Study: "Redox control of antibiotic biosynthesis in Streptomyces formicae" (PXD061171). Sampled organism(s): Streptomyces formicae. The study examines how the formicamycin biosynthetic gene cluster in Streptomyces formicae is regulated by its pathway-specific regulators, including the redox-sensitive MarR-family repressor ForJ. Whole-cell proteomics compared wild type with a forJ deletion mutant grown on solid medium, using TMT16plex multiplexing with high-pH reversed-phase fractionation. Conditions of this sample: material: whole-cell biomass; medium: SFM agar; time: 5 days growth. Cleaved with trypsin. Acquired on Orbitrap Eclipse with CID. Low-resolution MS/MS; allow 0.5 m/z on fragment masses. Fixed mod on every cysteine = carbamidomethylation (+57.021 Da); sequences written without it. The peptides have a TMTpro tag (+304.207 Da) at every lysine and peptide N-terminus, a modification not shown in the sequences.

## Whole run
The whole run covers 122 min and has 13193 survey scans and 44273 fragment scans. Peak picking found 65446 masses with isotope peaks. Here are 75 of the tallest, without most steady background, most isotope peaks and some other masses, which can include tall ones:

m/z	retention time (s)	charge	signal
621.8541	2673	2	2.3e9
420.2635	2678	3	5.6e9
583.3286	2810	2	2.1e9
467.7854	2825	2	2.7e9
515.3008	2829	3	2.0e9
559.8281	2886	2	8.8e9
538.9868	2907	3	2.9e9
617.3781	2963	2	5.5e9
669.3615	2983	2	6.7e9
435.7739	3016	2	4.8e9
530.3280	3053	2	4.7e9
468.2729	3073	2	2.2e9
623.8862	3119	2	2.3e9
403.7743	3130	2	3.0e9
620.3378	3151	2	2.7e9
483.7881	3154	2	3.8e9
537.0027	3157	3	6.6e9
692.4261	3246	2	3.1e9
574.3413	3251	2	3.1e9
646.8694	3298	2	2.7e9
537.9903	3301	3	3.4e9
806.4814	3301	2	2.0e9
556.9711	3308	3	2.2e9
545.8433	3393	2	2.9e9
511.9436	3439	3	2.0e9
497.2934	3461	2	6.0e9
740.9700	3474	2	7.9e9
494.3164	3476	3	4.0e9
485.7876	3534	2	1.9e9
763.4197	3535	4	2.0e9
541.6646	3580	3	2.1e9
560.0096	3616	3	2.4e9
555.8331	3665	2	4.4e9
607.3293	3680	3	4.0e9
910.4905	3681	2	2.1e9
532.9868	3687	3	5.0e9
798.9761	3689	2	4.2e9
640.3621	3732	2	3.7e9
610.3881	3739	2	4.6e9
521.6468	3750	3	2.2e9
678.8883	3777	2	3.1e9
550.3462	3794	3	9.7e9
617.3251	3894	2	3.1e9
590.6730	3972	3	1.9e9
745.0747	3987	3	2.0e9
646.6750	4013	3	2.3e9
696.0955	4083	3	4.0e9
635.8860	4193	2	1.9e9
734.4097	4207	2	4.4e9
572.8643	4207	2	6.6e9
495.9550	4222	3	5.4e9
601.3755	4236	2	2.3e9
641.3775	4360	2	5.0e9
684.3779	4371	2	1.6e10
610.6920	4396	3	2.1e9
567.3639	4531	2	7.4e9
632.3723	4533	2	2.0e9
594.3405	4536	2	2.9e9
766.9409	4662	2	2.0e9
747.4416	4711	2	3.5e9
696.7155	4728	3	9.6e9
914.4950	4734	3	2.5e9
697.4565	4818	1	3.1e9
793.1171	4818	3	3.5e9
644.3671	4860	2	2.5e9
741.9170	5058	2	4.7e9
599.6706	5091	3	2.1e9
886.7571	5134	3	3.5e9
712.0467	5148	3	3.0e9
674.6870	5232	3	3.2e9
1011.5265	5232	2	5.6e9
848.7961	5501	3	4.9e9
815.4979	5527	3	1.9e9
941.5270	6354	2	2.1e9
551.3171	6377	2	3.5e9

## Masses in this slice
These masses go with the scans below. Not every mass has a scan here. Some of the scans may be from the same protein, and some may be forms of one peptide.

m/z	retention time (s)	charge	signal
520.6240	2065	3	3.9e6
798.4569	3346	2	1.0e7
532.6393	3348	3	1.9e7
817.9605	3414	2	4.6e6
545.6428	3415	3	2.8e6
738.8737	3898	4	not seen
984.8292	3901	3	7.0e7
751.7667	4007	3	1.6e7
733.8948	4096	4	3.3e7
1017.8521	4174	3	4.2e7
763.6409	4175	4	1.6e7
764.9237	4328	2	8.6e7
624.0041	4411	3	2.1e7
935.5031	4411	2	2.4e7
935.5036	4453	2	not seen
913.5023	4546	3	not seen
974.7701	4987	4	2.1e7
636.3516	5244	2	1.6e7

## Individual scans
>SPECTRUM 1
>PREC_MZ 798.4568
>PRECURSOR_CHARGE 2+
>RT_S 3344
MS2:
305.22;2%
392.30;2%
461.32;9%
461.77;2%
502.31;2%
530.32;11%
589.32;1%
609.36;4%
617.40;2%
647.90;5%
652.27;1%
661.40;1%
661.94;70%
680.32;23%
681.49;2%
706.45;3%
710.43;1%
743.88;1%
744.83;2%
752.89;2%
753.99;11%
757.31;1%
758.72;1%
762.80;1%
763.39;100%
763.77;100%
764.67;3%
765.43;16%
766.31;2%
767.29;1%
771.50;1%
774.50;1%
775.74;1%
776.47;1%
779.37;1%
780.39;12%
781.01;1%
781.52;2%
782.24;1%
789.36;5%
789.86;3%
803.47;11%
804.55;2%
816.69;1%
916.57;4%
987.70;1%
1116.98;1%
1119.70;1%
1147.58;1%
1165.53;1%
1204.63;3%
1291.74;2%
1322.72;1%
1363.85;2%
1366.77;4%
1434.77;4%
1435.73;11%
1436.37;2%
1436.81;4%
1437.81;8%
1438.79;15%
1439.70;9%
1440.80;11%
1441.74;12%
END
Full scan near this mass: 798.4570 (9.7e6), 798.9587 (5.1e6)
Peaks accounted for:
706.45  y4
803.47  y5 +P
916.57  y6 +L
1204.63  y9 +GCA
392.30  b1 +S
609.36  b3 +GC
680.32  b4 +A
661.94  b7++ +LPK
753.99  b9++ +PS
765.43  a5
789.36  precursor-H2O++
681.49  b4 13C
804.55  y5 13C
Putative peptide: SGCALPKPSA
Estimated probability: 0.99
Protein: Serine protease (KY5_5120, A0A291QF06)

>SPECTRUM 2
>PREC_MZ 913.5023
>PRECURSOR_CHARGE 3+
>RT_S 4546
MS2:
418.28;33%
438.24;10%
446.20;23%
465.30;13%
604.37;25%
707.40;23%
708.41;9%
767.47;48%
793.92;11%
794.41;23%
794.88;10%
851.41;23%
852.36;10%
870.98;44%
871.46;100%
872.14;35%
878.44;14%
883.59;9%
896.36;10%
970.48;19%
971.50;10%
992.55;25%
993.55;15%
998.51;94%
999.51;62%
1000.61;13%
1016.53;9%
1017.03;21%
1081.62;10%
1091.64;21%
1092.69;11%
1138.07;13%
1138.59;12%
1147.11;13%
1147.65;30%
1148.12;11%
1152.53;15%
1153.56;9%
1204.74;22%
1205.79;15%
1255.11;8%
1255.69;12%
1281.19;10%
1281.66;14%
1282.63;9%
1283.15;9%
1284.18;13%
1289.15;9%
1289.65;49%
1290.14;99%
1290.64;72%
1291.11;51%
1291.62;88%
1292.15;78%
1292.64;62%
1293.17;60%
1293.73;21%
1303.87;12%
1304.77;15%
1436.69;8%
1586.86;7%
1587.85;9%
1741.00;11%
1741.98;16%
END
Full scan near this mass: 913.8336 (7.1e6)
Peaks accounted for:
446.20  y4
878.44  y5 +K
992.55  y6 +N
1091.64  y7 +V
1204.74  y8 +L
1303.87  y9 +V
1586.86  y12 +PGE
793.92  y12++
1741.00  y14 +PG
871.46  y14++
1017.03  y17++ +SGF
465.30  b1 +C
707.40  b3 +LE
794.41  b4 +S
851.41  b5 +G
998.51  b6 +F
1152.53  b8 +PG
1147.11  b16++
1283.15  b19++ +PSS
970.48  a6
1138.07  y19++ or b16-H2O++
708.41  b3 13C
852.36  b5 13C
993.55  y6 13C
999.51  b6 13C
1092.69  y7 13C
1153.56  b8 13C
1205.79  y8 13C
1587.85  y12 13C
Putative peptide: CLESGFPGPGEVLVNKPSSR
Estimated probability: 0.99
Protein: Serine protease (KY5_5120, A0A291QF06)

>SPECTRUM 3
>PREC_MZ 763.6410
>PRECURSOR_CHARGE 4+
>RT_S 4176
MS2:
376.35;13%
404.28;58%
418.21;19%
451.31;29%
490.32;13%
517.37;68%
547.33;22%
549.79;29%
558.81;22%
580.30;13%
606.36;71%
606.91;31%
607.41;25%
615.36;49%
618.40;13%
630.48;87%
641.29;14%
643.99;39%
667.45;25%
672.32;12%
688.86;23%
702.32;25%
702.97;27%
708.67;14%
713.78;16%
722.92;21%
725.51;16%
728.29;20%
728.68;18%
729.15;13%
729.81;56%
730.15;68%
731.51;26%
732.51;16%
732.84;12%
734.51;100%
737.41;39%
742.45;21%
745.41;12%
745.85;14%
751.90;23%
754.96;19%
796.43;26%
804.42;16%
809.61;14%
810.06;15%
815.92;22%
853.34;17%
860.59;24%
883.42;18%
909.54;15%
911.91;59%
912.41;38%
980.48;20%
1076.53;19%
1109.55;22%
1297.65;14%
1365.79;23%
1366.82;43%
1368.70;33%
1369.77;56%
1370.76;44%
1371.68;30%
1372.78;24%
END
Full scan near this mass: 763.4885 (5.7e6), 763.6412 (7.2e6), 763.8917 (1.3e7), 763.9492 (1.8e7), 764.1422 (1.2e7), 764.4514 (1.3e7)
Peaks accounted for:
708.67  y4
688.86  y10++
804.42  y13++ +SGS
883.42  y15++ +GT
911.91  y16++ +G
643.99  b9++
Putative peptide: YTSACQTIGGTSGSPVIDDETGKV
Estimated probability: 0.90
Protein: Serine protease (KY5_5120, A0A291QF06)

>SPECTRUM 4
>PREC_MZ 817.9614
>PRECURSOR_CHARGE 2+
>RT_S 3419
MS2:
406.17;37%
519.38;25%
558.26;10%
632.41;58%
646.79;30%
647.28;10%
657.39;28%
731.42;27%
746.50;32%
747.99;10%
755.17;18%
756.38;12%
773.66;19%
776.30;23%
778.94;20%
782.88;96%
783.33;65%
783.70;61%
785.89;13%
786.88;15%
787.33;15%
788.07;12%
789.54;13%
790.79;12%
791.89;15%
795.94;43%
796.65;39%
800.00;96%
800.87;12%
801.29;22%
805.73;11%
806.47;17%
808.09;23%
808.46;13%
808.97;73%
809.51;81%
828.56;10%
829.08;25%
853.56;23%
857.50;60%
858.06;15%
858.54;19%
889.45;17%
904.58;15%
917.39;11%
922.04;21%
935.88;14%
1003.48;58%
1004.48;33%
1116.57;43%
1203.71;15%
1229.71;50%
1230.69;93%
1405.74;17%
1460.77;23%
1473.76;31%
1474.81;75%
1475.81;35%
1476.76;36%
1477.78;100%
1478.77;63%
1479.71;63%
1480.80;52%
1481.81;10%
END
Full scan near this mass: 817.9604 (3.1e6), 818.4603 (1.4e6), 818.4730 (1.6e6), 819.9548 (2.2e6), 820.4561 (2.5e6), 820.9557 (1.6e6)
Peaks accounted for:
731.42  y8
889.45  y10 +AS
1003.48  y11 +N
1116.57  y12 +L
1229.71  y13 +L
406.17  b1 +T
519.38  b2 +L
632.41  b3 +L
746.50  b4 +N
904.58  b6 +AS
1203.71  b10
1460.77  b13 +GTV
789.54  a5
808.97  precursor-H2O++
1004.48  y11 13C
Putative peptide: TLLNASGGNAGTVR
Estimated probability: 0.99
Protein: Serine protease (KY5_5120, A0A291QF06)

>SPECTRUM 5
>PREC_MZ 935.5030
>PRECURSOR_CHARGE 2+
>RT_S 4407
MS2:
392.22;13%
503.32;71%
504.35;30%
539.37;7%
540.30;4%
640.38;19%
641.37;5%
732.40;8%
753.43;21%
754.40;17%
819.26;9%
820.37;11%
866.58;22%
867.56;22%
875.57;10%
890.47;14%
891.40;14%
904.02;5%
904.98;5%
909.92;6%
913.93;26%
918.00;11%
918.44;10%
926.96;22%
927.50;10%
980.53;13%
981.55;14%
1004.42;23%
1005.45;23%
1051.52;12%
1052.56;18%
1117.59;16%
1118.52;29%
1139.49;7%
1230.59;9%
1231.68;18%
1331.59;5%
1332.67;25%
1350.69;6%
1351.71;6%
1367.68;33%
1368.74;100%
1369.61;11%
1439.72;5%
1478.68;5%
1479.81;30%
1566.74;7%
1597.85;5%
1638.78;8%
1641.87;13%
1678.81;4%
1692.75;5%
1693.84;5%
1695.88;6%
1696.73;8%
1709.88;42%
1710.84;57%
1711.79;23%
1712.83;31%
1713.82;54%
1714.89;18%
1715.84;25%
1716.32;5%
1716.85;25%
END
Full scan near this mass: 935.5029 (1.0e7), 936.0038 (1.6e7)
Peaks accounted for:
503.32  y5
732.40  y8 +GGN(+0.98)
819.26  y9 +S
890.47  y10 +A
1004.42  y11 +N
1117.59  y12 +L
1230.59  y13 +L
1331.59  y14 +T
392.22  b1 +S
539.37  b2 +F
640.38  b3 +T
753.43  b4 +L
866.58  b5 +L
980.53  b6 +N
1051.52  b7 +A
1367.68  b11
1695.88  b15
1350.69  b11-NH3
1678.81  b15-NH3
504.35  y5 13C
641.37  b3 13C
1351.71  b11-NH3 13C
Putative peptide: SFTLLNASGGN(+0.98)AGTVR
Estimated probability: 0.98
Protein: Serine protease (KY5_5120, A0A291QF06)

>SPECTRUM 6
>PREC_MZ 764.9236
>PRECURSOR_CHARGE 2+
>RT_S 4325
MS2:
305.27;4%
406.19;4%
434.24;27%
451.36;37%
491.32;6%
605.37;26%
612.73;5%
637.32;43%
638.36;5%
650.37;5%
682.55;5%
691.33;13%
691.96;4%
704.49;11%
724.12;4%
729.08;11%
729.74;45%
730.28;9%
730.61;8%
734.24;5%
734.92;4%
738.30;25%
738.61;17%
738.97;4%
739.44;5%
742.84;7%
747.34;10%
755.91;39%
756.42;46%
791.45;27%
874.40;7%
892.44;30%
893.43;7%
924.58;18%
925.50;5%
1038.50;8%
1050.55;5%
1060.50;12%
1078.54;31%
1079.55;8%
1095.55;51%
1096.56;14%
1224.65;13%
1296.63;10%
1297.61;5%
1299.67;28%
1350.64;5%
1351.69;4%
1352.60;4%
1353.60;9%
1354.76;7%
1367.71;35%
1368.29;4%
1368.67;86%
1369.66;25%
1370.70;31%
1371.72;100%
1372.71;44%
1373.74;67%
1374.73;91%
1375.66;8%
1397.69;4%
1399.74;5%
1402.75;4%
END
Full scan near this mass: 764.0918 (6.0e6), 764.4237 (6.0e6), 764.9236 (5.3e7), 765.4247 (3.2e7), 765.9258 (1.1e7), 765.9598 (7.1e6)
Peaks accounted for:
451.36  y1 +K
637.32  y2 +W
738.30  y3 +T
924.58  y4 +W
1038.50  y5 +N
1095.55  y6 +G
434.24  b1 +E
491.32  b2 +G
605.37  b3 +N
791.45  b4 +W
892.44  b5 +T
1078.54  b6 +W
874.40  b5-H2O
1060.50  b6-H2O
406.19  a1
1050.55  a6
755.91  precursor-H2O++
638.36  y2 13C
893.43  b5 13C
925.50  y4 13C
1079.55  b6 13C
1096.56  y6 13C
Putative peptide: EGNWTWK
Estimated probability: 0.99
Protein: Serine protease (KY5_5120, A0A291QF06)

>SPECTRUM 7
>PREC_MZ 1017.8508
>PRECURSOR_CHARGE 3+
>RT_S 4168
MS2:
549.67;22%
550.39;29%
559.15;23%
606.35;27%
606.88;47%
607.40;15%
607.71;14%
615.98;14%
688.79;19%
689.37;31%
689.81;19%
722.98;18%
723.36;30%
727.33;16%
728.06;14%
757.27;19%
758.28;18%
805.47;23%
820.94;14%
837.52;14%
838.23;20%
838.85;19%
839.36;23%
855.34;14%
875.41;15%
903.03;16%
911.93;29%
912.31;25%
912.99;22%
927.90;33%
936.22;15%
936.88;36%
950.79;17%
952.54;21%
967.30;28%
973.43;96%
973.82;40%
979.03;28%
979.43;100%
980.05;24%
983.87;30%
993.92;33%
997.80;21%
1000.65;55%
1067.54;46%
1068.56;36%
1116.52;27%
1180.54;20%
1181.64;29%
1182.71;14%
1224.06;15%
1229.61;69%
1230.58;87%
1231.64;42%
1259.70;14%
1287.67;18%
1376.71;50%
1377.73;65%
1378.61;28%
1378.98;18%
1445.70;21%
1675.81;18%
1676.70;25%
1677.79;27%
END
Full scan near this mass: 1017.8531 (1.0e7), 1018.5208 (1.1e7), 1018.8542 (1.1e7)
Peaks accounted for:
550.39  y2 +KV
607.40  y3 +G
837.52  y5 +ET
952.54  y6 +D
1067.54  y7 +D
1180.54  y8 +I
1376.71  y10 +PV
689.37  y10++
855.34  y14++
911.93  y16++ +GG
727.33  b4
1116.52  b7 +CQT
1229.61  b8 +I
1675.81  b14
838.85  b14++
936.88  b16++ +PV
903.03  y16-H2O++
1068.56  y7 13C
Putative peptide: YTSACQTIGGTSGSPVIDDETGKV
Estimated probability: 0.90
Protein: Serine protease (KY5_5120, A0A291QF06)

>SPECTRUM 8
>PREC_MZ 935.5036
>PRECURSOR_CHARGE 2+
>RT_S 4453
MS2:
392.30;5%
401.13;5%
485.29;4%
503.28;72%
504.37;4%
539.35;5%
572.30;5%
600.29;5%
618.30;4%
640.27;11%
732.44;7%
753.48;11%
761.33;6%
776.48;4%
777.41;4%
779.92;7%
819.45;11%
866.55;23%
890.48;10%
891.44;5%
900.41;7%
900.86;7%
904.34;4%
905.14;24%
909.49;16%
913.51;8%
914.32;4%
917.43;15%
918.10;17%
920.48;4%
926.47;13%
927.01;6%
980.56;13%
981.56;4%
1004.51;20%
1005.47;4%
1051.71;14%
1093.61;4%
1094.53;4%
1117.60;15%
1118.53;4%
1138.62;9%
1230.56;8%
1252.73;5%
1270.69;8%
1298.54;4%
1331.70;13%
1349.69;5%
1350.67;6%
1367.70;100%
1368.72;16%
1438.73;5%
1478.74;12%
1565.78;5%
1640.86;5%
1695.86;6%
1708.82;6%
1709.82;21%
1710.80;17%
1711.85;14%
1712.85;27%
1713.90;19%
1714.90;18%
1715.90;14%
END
Same precursor as scan 5. Shared peaks include that scan's y5, y8, y9, y10, y11, y12, y13 and y14.
Peaks accounted for:
503.28  y5
618.30  y6 +N(+0.98)
732.44  y8 +GG
819.45  y9 +S
890.48  y10 +A
1004.51  y11 +N
1117.60  y12 +L
1230.56  y13 +L
1331.70  y14 +T
1478.74  y15 +F
392.30  b1 +S
539.35  b2 +F
640.27  b3 +T
753.48  b4 +L
866.55  b5 +L
980.56  b6 +N
1051.71  b7 +A
1138.62  b8 +S
1252.73  b10 +GG
1367.70  b11 +N(+0.98)
1438.73  b12 +A
1695.86  b15 +GTV
485.29  y5-H2O
600.29  y6-H2O
1349.69  b11-H2O
1350.67  b11-NH3
926.47  precursor-H2O++
504.37  y5 13C
891.44  y10 13C
981.56  b6 13C
1005.47  y11 13C
1118.53  y12 13C
1368.72  b11 13C
Putative peptide: SFTLLNASGGN(+0.98)AGTVR
Estimated probability: 0.99
Protein: Serine protease (KY5_5120, A0A291QF06)

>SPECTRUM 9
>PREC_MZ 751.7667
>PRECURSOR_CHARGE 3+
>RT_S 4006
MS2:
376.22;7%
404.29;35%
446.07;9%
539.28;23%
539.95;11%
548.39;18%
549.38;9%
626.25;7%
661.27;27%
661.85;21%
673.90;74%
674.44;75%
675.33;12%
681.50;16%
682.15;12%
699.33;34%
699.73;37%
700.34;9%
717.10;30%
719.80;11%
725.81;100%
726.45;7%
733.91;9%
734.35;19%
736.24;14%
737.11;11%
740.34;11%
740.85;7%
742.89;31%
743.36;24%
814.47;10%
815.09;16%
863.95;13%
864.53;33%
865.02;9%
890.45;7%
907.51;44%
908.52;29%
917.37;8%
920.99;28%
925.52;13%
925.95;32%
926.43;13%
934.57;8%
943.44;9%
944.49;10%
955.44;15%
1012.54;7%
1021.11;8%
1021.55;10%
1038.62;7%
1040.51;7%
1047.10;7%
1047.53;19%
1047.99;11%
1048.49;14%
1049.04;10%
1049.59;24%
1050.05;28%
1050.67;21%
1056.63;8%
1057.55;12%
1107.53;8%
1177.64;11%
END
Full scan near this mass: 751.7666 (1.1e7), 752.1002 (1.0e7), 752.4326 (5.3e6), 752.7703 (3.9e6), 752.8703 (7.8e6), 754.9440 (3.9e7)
Peaks accounted for:
626.25  y6
907.51  y9 +PAL
925.95  y16++
404.29  b1 +V
539.28  b5++
673.90  b8++ +PGD
814.47  b11++ +PAL
863.95  b12++ +V
920.99  b13++ +L
1021.55  b15++ +SN
1050.05  b16++ +G
890.45  y9-NH3
1040.51  b16-H2O++
376.22  a1
908.52  y9 13C
Putative peptide: VPGSKPGDPALVLSNGH
Estimated probability: 0.99
Protein: Serine protease (KY5_5120, A0A291QF06)

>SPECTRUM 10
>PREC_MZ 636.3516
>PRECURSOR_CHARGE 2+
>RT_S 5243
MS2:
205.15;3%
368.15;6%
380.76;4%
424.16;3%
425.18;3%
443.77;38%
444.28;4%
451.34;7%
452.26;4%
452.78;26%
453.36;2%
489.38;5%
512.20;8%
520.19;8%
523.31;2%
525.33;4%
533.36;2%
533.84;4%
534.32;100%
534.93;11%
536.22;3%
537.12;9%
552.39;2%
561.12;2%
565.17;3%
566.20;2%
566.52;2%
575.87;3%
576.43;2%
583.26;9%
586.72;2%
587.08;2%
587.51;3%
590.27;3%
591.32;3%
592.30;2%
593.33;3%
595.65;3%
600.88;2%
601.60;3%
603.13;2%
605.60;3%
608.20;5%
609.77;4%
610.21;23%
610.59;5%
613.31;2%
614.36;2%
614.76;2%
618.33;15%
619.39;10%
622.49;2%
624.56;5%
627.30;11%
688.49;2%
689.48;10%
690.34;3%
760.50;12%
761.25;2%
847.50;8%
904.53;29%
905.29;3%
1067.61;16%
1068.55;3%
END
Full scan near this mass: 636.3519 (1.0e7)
Peaks accounted for:
205.15  y1 +W
368.15  y2 +Y
425.18  y3 +G
512.20  y4 +S
583.26  y5 +A
489.38  b2 +AI
590.27  b3 +T
689.48  b4 +V
760.50  b5 +A
847.50  b6 +S
904.53  b7 +G
1067.61  b8 +Y
565.17  y5-H2O
627.30  precursor-H2O++
690.34  b4 13C
1068.55  b8 13C
Putative peptide: AITVASGYW
Estimated probability: 0.99
Protein: Serine protease (KY5_5120, A0A291QF06)

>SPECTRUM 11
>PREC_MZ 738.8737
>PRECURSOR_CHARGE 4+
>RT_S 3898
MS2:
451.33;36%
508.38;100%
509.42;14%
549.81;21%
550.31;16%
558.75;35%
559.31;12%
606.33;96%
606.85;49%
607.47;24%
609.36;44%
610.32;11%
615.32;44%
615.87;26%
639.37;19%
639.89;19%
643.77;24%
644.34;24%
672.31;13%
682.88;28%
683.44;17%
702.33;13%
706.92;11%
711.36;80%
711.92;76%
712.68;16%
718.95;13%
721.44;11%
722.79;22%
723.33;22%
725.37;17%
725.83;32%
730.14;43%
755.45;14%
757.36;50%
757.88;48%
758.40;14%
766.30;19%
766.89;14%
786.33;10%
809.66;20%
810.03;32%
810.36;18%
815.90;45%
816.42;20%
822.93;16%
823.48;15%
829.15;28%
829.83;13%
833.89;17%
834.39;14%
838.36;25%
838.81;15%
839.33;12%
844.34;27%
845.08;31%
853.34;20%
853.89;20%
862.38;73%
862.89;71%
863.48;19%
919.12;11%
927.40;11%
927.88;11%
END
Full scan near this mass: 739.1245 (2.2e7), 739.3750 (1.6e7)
Against scan 7, this peptide measures about 99.06 Da lighter. Recurring here: that scan's b14++. Moved by the same mass, divided by the ion's charge: that scan's y2 to 451.33 (y1 here), y3 to 508.38 (y2 here), y6 to 853.34 (y5 here), y16++ to 862.38 (y15++ here).
Peaks accounted for:
451.33  y1 +K
508.38  y2 +G
609.36  y3 +T
853.34  y5 +DE
711.36  y11++
833.89  y14++ +GTS
862.38  y15++ +G
919.12  y16++ +I
838.36  b14++
509.42  y2 13C
610.32  y3 13C
Putative peptide: YTSACQTIGGTSGSPVIDDETGK
Estimated probability: 0.90
Protein: Serine protease (KY5_5120, A0A291QF06)

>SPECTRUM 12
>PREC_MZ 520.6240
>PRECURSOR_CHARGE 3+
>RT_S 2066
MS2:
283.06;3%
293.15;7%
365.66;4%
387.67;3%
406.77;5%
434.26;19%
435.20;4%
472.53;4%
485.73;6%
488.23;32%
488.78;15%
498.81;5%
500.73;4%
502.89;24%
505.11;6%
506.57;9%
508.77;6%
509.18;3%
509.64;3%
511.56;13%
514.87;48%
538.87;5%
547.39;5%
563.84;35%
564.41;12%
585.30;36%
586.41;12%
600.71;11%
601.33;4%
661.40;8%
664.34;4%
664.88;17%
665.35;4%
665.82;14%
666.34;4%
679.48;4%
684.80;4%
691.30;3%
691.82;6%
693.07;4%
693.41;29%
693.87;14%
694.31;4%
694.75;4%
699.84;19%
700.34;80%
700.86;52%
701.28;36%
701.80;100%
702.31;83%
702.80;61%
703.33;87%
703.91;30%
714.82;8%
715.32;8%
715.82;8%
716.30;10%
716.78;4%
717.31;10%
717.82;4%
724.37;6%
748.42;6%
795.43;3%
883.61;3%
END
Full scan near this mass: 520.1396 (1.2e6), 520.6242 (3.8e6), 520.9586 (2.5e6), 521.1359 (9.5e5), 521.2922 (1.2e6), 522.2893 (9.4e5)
Peaks accounted for:
488.23  y4
585.30  y5 +P
293.15  y5++
406.77  y7++ +AR
563.84  y10++ +LNS
434.26  b1 +E
547.39  b2 +L
661.40  b3 +N
748.42  b4 +S
488.78  b6++ +AR
600.71  b8++ +PQ
664.88  b9++ +Q
693.41  b10++ +G
514.87  precursor-H2O+++
435.20  b1 13C
586.41  y5 13C
Putative peptide: ELNSARPQQGR
Estimated probability: 0.99
Protein: Serine protease (KY5_5120, A0A291QF06)

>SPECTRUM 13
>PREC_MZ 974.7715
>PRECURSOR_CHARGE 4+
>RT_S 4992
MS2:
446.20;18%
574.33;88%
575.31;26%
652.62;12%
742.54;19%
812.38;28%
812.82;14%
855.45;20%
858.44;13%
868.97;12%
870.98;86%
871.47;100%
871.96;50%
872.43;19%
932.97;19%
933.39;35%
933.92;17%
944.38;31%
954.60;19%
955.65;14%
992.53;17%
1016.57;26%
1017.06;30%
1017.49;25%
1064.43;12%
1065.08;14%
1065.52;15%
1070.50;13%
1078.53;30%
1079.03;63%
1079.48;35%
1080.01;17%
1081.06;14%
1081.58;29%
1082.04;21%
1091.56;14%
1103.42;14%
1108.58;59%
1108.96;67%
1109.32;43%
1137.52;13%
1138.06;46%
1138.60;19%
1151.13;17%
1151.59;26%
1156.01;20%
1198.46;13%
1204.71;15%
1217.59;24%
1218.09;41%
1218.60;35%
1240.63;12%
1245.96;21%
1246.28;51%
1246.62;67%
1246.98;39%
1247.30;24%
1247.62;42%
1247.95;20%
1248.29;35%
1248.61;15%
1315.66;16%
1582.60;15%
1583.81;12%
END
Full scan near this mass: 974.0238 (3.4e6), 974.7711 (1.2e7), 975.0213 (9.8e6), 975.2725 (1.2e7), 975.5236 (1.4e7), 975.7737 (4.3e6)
Against scan 2, this peptide measures about 1157.57 Da heavier. Recurring here: that scan's y4, y6, y7, y8 and y17++.
Peaks accounted for:
446.20  y4
992.53  y6 +NK
1091.56  y7 +V
1204.71  y8 +L
652.62  y9++ +V
1017.06  y17++
1081.58  y18++ +E
1138.06  y19++ +L
1218.09  y20++ +C
1108.58  y29+++
574.33  b3 +PGD
742.54  b5 +PA
855.45  b6 +L
954.60  b7 +V
933.39  b15++
1079.03  b18++ +SGF
1156.01  b20++ +PG
1151.13  b28+++
812.38  y20+++ or b13++
870.98  y14++ or y22-H2O+++
575.31  b3 13C
955.65  b7 13C
Putative peptide: PGDPALVLSNGHCLESGFPGPGEVLVNKPSSR
Estimated probability: 0.99
Protein: Serine protease (KY5_5120, A0A291QF06)

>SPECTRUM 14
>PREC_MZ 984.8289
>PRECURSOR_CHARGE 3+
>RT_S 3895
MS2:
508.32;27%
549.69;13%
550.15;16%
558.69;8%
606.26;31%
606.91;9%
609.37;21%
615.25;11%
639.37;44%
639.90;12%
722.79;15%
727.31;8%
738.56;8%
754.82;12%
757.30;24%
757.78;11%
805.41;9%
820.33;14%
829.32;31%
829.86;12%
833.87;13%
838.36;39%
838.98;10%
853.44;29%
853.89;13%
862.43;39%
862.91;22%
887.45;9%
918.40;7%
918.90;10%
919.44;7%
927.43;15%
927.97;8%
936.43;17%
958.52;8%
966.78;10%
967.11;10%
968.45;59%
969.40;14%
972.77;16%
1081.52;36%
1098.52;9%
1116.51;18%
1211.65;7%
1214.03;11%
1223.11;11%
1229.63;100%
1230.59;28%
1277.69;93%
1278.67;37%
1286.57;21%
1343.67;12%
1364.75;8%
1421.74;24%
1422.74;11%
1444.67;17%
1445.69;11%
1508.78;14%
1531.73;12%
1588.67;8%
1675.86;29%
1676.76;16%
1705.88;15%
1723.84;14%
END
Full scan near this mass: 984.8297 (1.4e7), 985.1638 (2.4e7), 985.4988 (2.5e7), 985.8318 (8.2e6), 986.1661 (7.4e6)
Same neutral mass as scan 11, at another charge and at about the same time. Recurring here: scan 11's b14++, y2, y3, y5, y14++, y15++ and y16++.
Peaks accounted for:
508.32  y2 +GK
609.37  y3 +T
738.56  y4 +E
853.44  y5 +D
968.45  y6 +D
1081.52  y7 +I
1277.69  y9 +PV
639.37  y9++
1364.75  y10 +S
1421.74  y11 +G
1508.78  y12 +S
754.82  y12++
805.41  y13++ +T
833.87  y14++ +G
1723.84  y15 +G
862.43  y15++
918.90  y16++ +I
727.31  b4
887.45  b5 +C
1116.51  b7 +QT
1229.63  b8 +I
1286.57  b9 +G
1343.67  b10 +G
1444.67  b11 +T
722.79  b11++
1531.73  b12 +S
1588.67  b13 +G
1675.86  b14 +S
838.36  b14++
936.43  b16++ +PV
1223.11  b21++
1705.88  y15-H2O
1098.52  b7-H2O
1211.65  b8-H2O
829.32  b14-H2O++
927.43  b16-H2O++
1214.03  b21-H2O++
1230.59  b8 13C
1278.67  y9 13C
1422.74  y11 13C
1445.69  b11 13C
1676.76  b14 13C
Putative peptide: YTSACQTIGGTSGSPVIDDETGK
Estimated probability: 0.99
Protein: Serine protease (KY5_5120, A0A291QF06)

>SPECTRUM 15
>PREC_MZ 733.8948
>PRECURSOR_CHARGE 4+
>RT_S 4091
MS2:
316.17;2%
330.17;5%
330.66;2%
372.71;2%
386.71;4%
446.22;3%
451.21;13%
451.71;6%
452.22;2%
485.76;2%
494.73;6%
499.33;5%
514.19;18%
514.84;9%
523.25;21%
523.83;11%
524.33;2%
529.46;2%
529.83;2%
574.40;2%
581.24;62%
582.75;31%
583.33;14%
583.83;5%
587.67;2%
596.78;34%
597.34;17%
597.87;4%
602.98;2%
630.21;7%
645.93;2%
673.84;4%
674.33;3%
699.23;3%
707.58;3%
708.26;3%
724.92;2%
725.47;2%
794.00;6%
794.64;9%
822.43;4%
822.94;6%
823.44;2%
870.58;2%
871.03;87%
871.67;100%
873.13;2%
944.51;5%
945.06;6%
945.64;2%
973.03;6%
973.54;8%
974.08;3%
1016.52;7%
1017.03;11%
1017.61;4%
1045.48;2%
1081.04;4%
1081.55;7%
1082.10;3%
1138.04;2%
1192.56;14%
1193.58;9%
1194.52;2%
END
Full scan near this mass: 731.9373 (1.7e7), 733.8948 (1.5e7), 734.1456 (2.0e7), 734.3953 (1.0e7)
Relative to scan 2, this peptide measures about 194.07 Da heavier. Shared peaks include scan 2's y4, y12++, y14++ and y17++. Moved by the same mass: scan 2's b5 to 1045.48 (b7 here), b6 to 1192.56 (b8 here).
Peaks accounted for:
446.22  y4
602.98  y8++
794.00  y12++
822.43  y13++ +G
871.03  y14++ +P
581.24  y14+++
944.51  y15++ +F
973.03  y16++ +G
1017.03  y17++ +S
1081.04  y18++ +E
499.33  b2 +GH
330.17  b3++ +C
386.71  b4++ +L
451.21  b5++ +E
494.73  b6++ +S
1045.48  b7 +G
523.25  b7++
1192.56  b8 +F
596.78  b8++
673.84  b10++ +PG
1193.58  b8 13C
Putative peptide: GHCLESGFPGPGEVLVNKPSSR
Estimated probability: 0.99
Protein: Serine protease (KY5_5120, A0A291QF06)

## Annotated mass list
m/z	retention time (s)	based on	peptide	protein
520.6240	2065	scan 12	ELNSARPQQGR	Serine protease (A0A291QF06)
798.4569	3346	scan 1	SGCALPKPSA	Serine protease (A0A291QF06)
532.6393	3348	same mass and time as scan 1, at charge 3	SGCALPKPSA	Serine protease (A0A291QF06)
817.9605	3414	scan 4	TLLNASGGNAGTVR	Serine protease (A0A291QF06)
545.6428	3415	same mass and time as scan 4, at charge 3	TLLNASGGNAGTVR	Serine protease (A0A291QF06)
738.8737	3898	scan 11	YTSACQTIGGTSGSPVIDDETGK	Serine protease (A0A291QF06)
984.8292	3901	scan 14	YTSACQTIGGTSGSPVIDDETGK	Serine protease (A0A291QF06)
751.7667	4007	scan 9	VPGSKPGDPALVLSNGH	Serine protease (A0A291QF06)
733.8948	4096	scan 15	GHCLESGFPGPGEVLVNKPSSR	Serine protease (A0A291QF06)
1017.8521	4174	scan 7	YTSACQTIGGTSGSPVIDDETGKV	Serine protease (A0A291QF06)
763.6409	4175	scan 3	YTSACQTIGGTSGSPVIDDETGKV	Serine protease (A0A291QF06)
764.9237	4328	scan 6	EGNWTWK	Serine protease (A0A291QF06)
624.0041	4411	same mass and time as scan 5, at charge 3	SFTLLNASGGN(+0.98)AGTVR	Serine protease (A0A291QF06)
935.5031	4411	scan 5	SFTLLNASGGN(+0.98)AGTVR	Serine protease (A0A291QF06)
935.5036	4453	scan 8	SFTLLNASGGN(+0.98)AGTVR	Serine protease (A0A291QF06)
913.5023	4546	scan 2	CLESGFPGPGEVLVNKPSSR	Serine protease (A0A291QF06)
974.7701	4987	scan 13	PGDPALVLSNGHCLESGFPGPGEVLVNKPSSR	Serine protease (A0A291QF06)
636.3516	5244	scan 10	AITVASGYW	Serine protease (A0A291QF06)

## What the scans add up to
- Scans 1, 2, 3, 4, 5, 6, 7, 8, 9, 10, 11, 12, 13, 14 and 15: 12 peptides of Serine protease (KY5_5120, A0A291QF06). These scans cover residues 56-108, 144-163, 180-186, 191-214 and 272-281 of its 283 residues.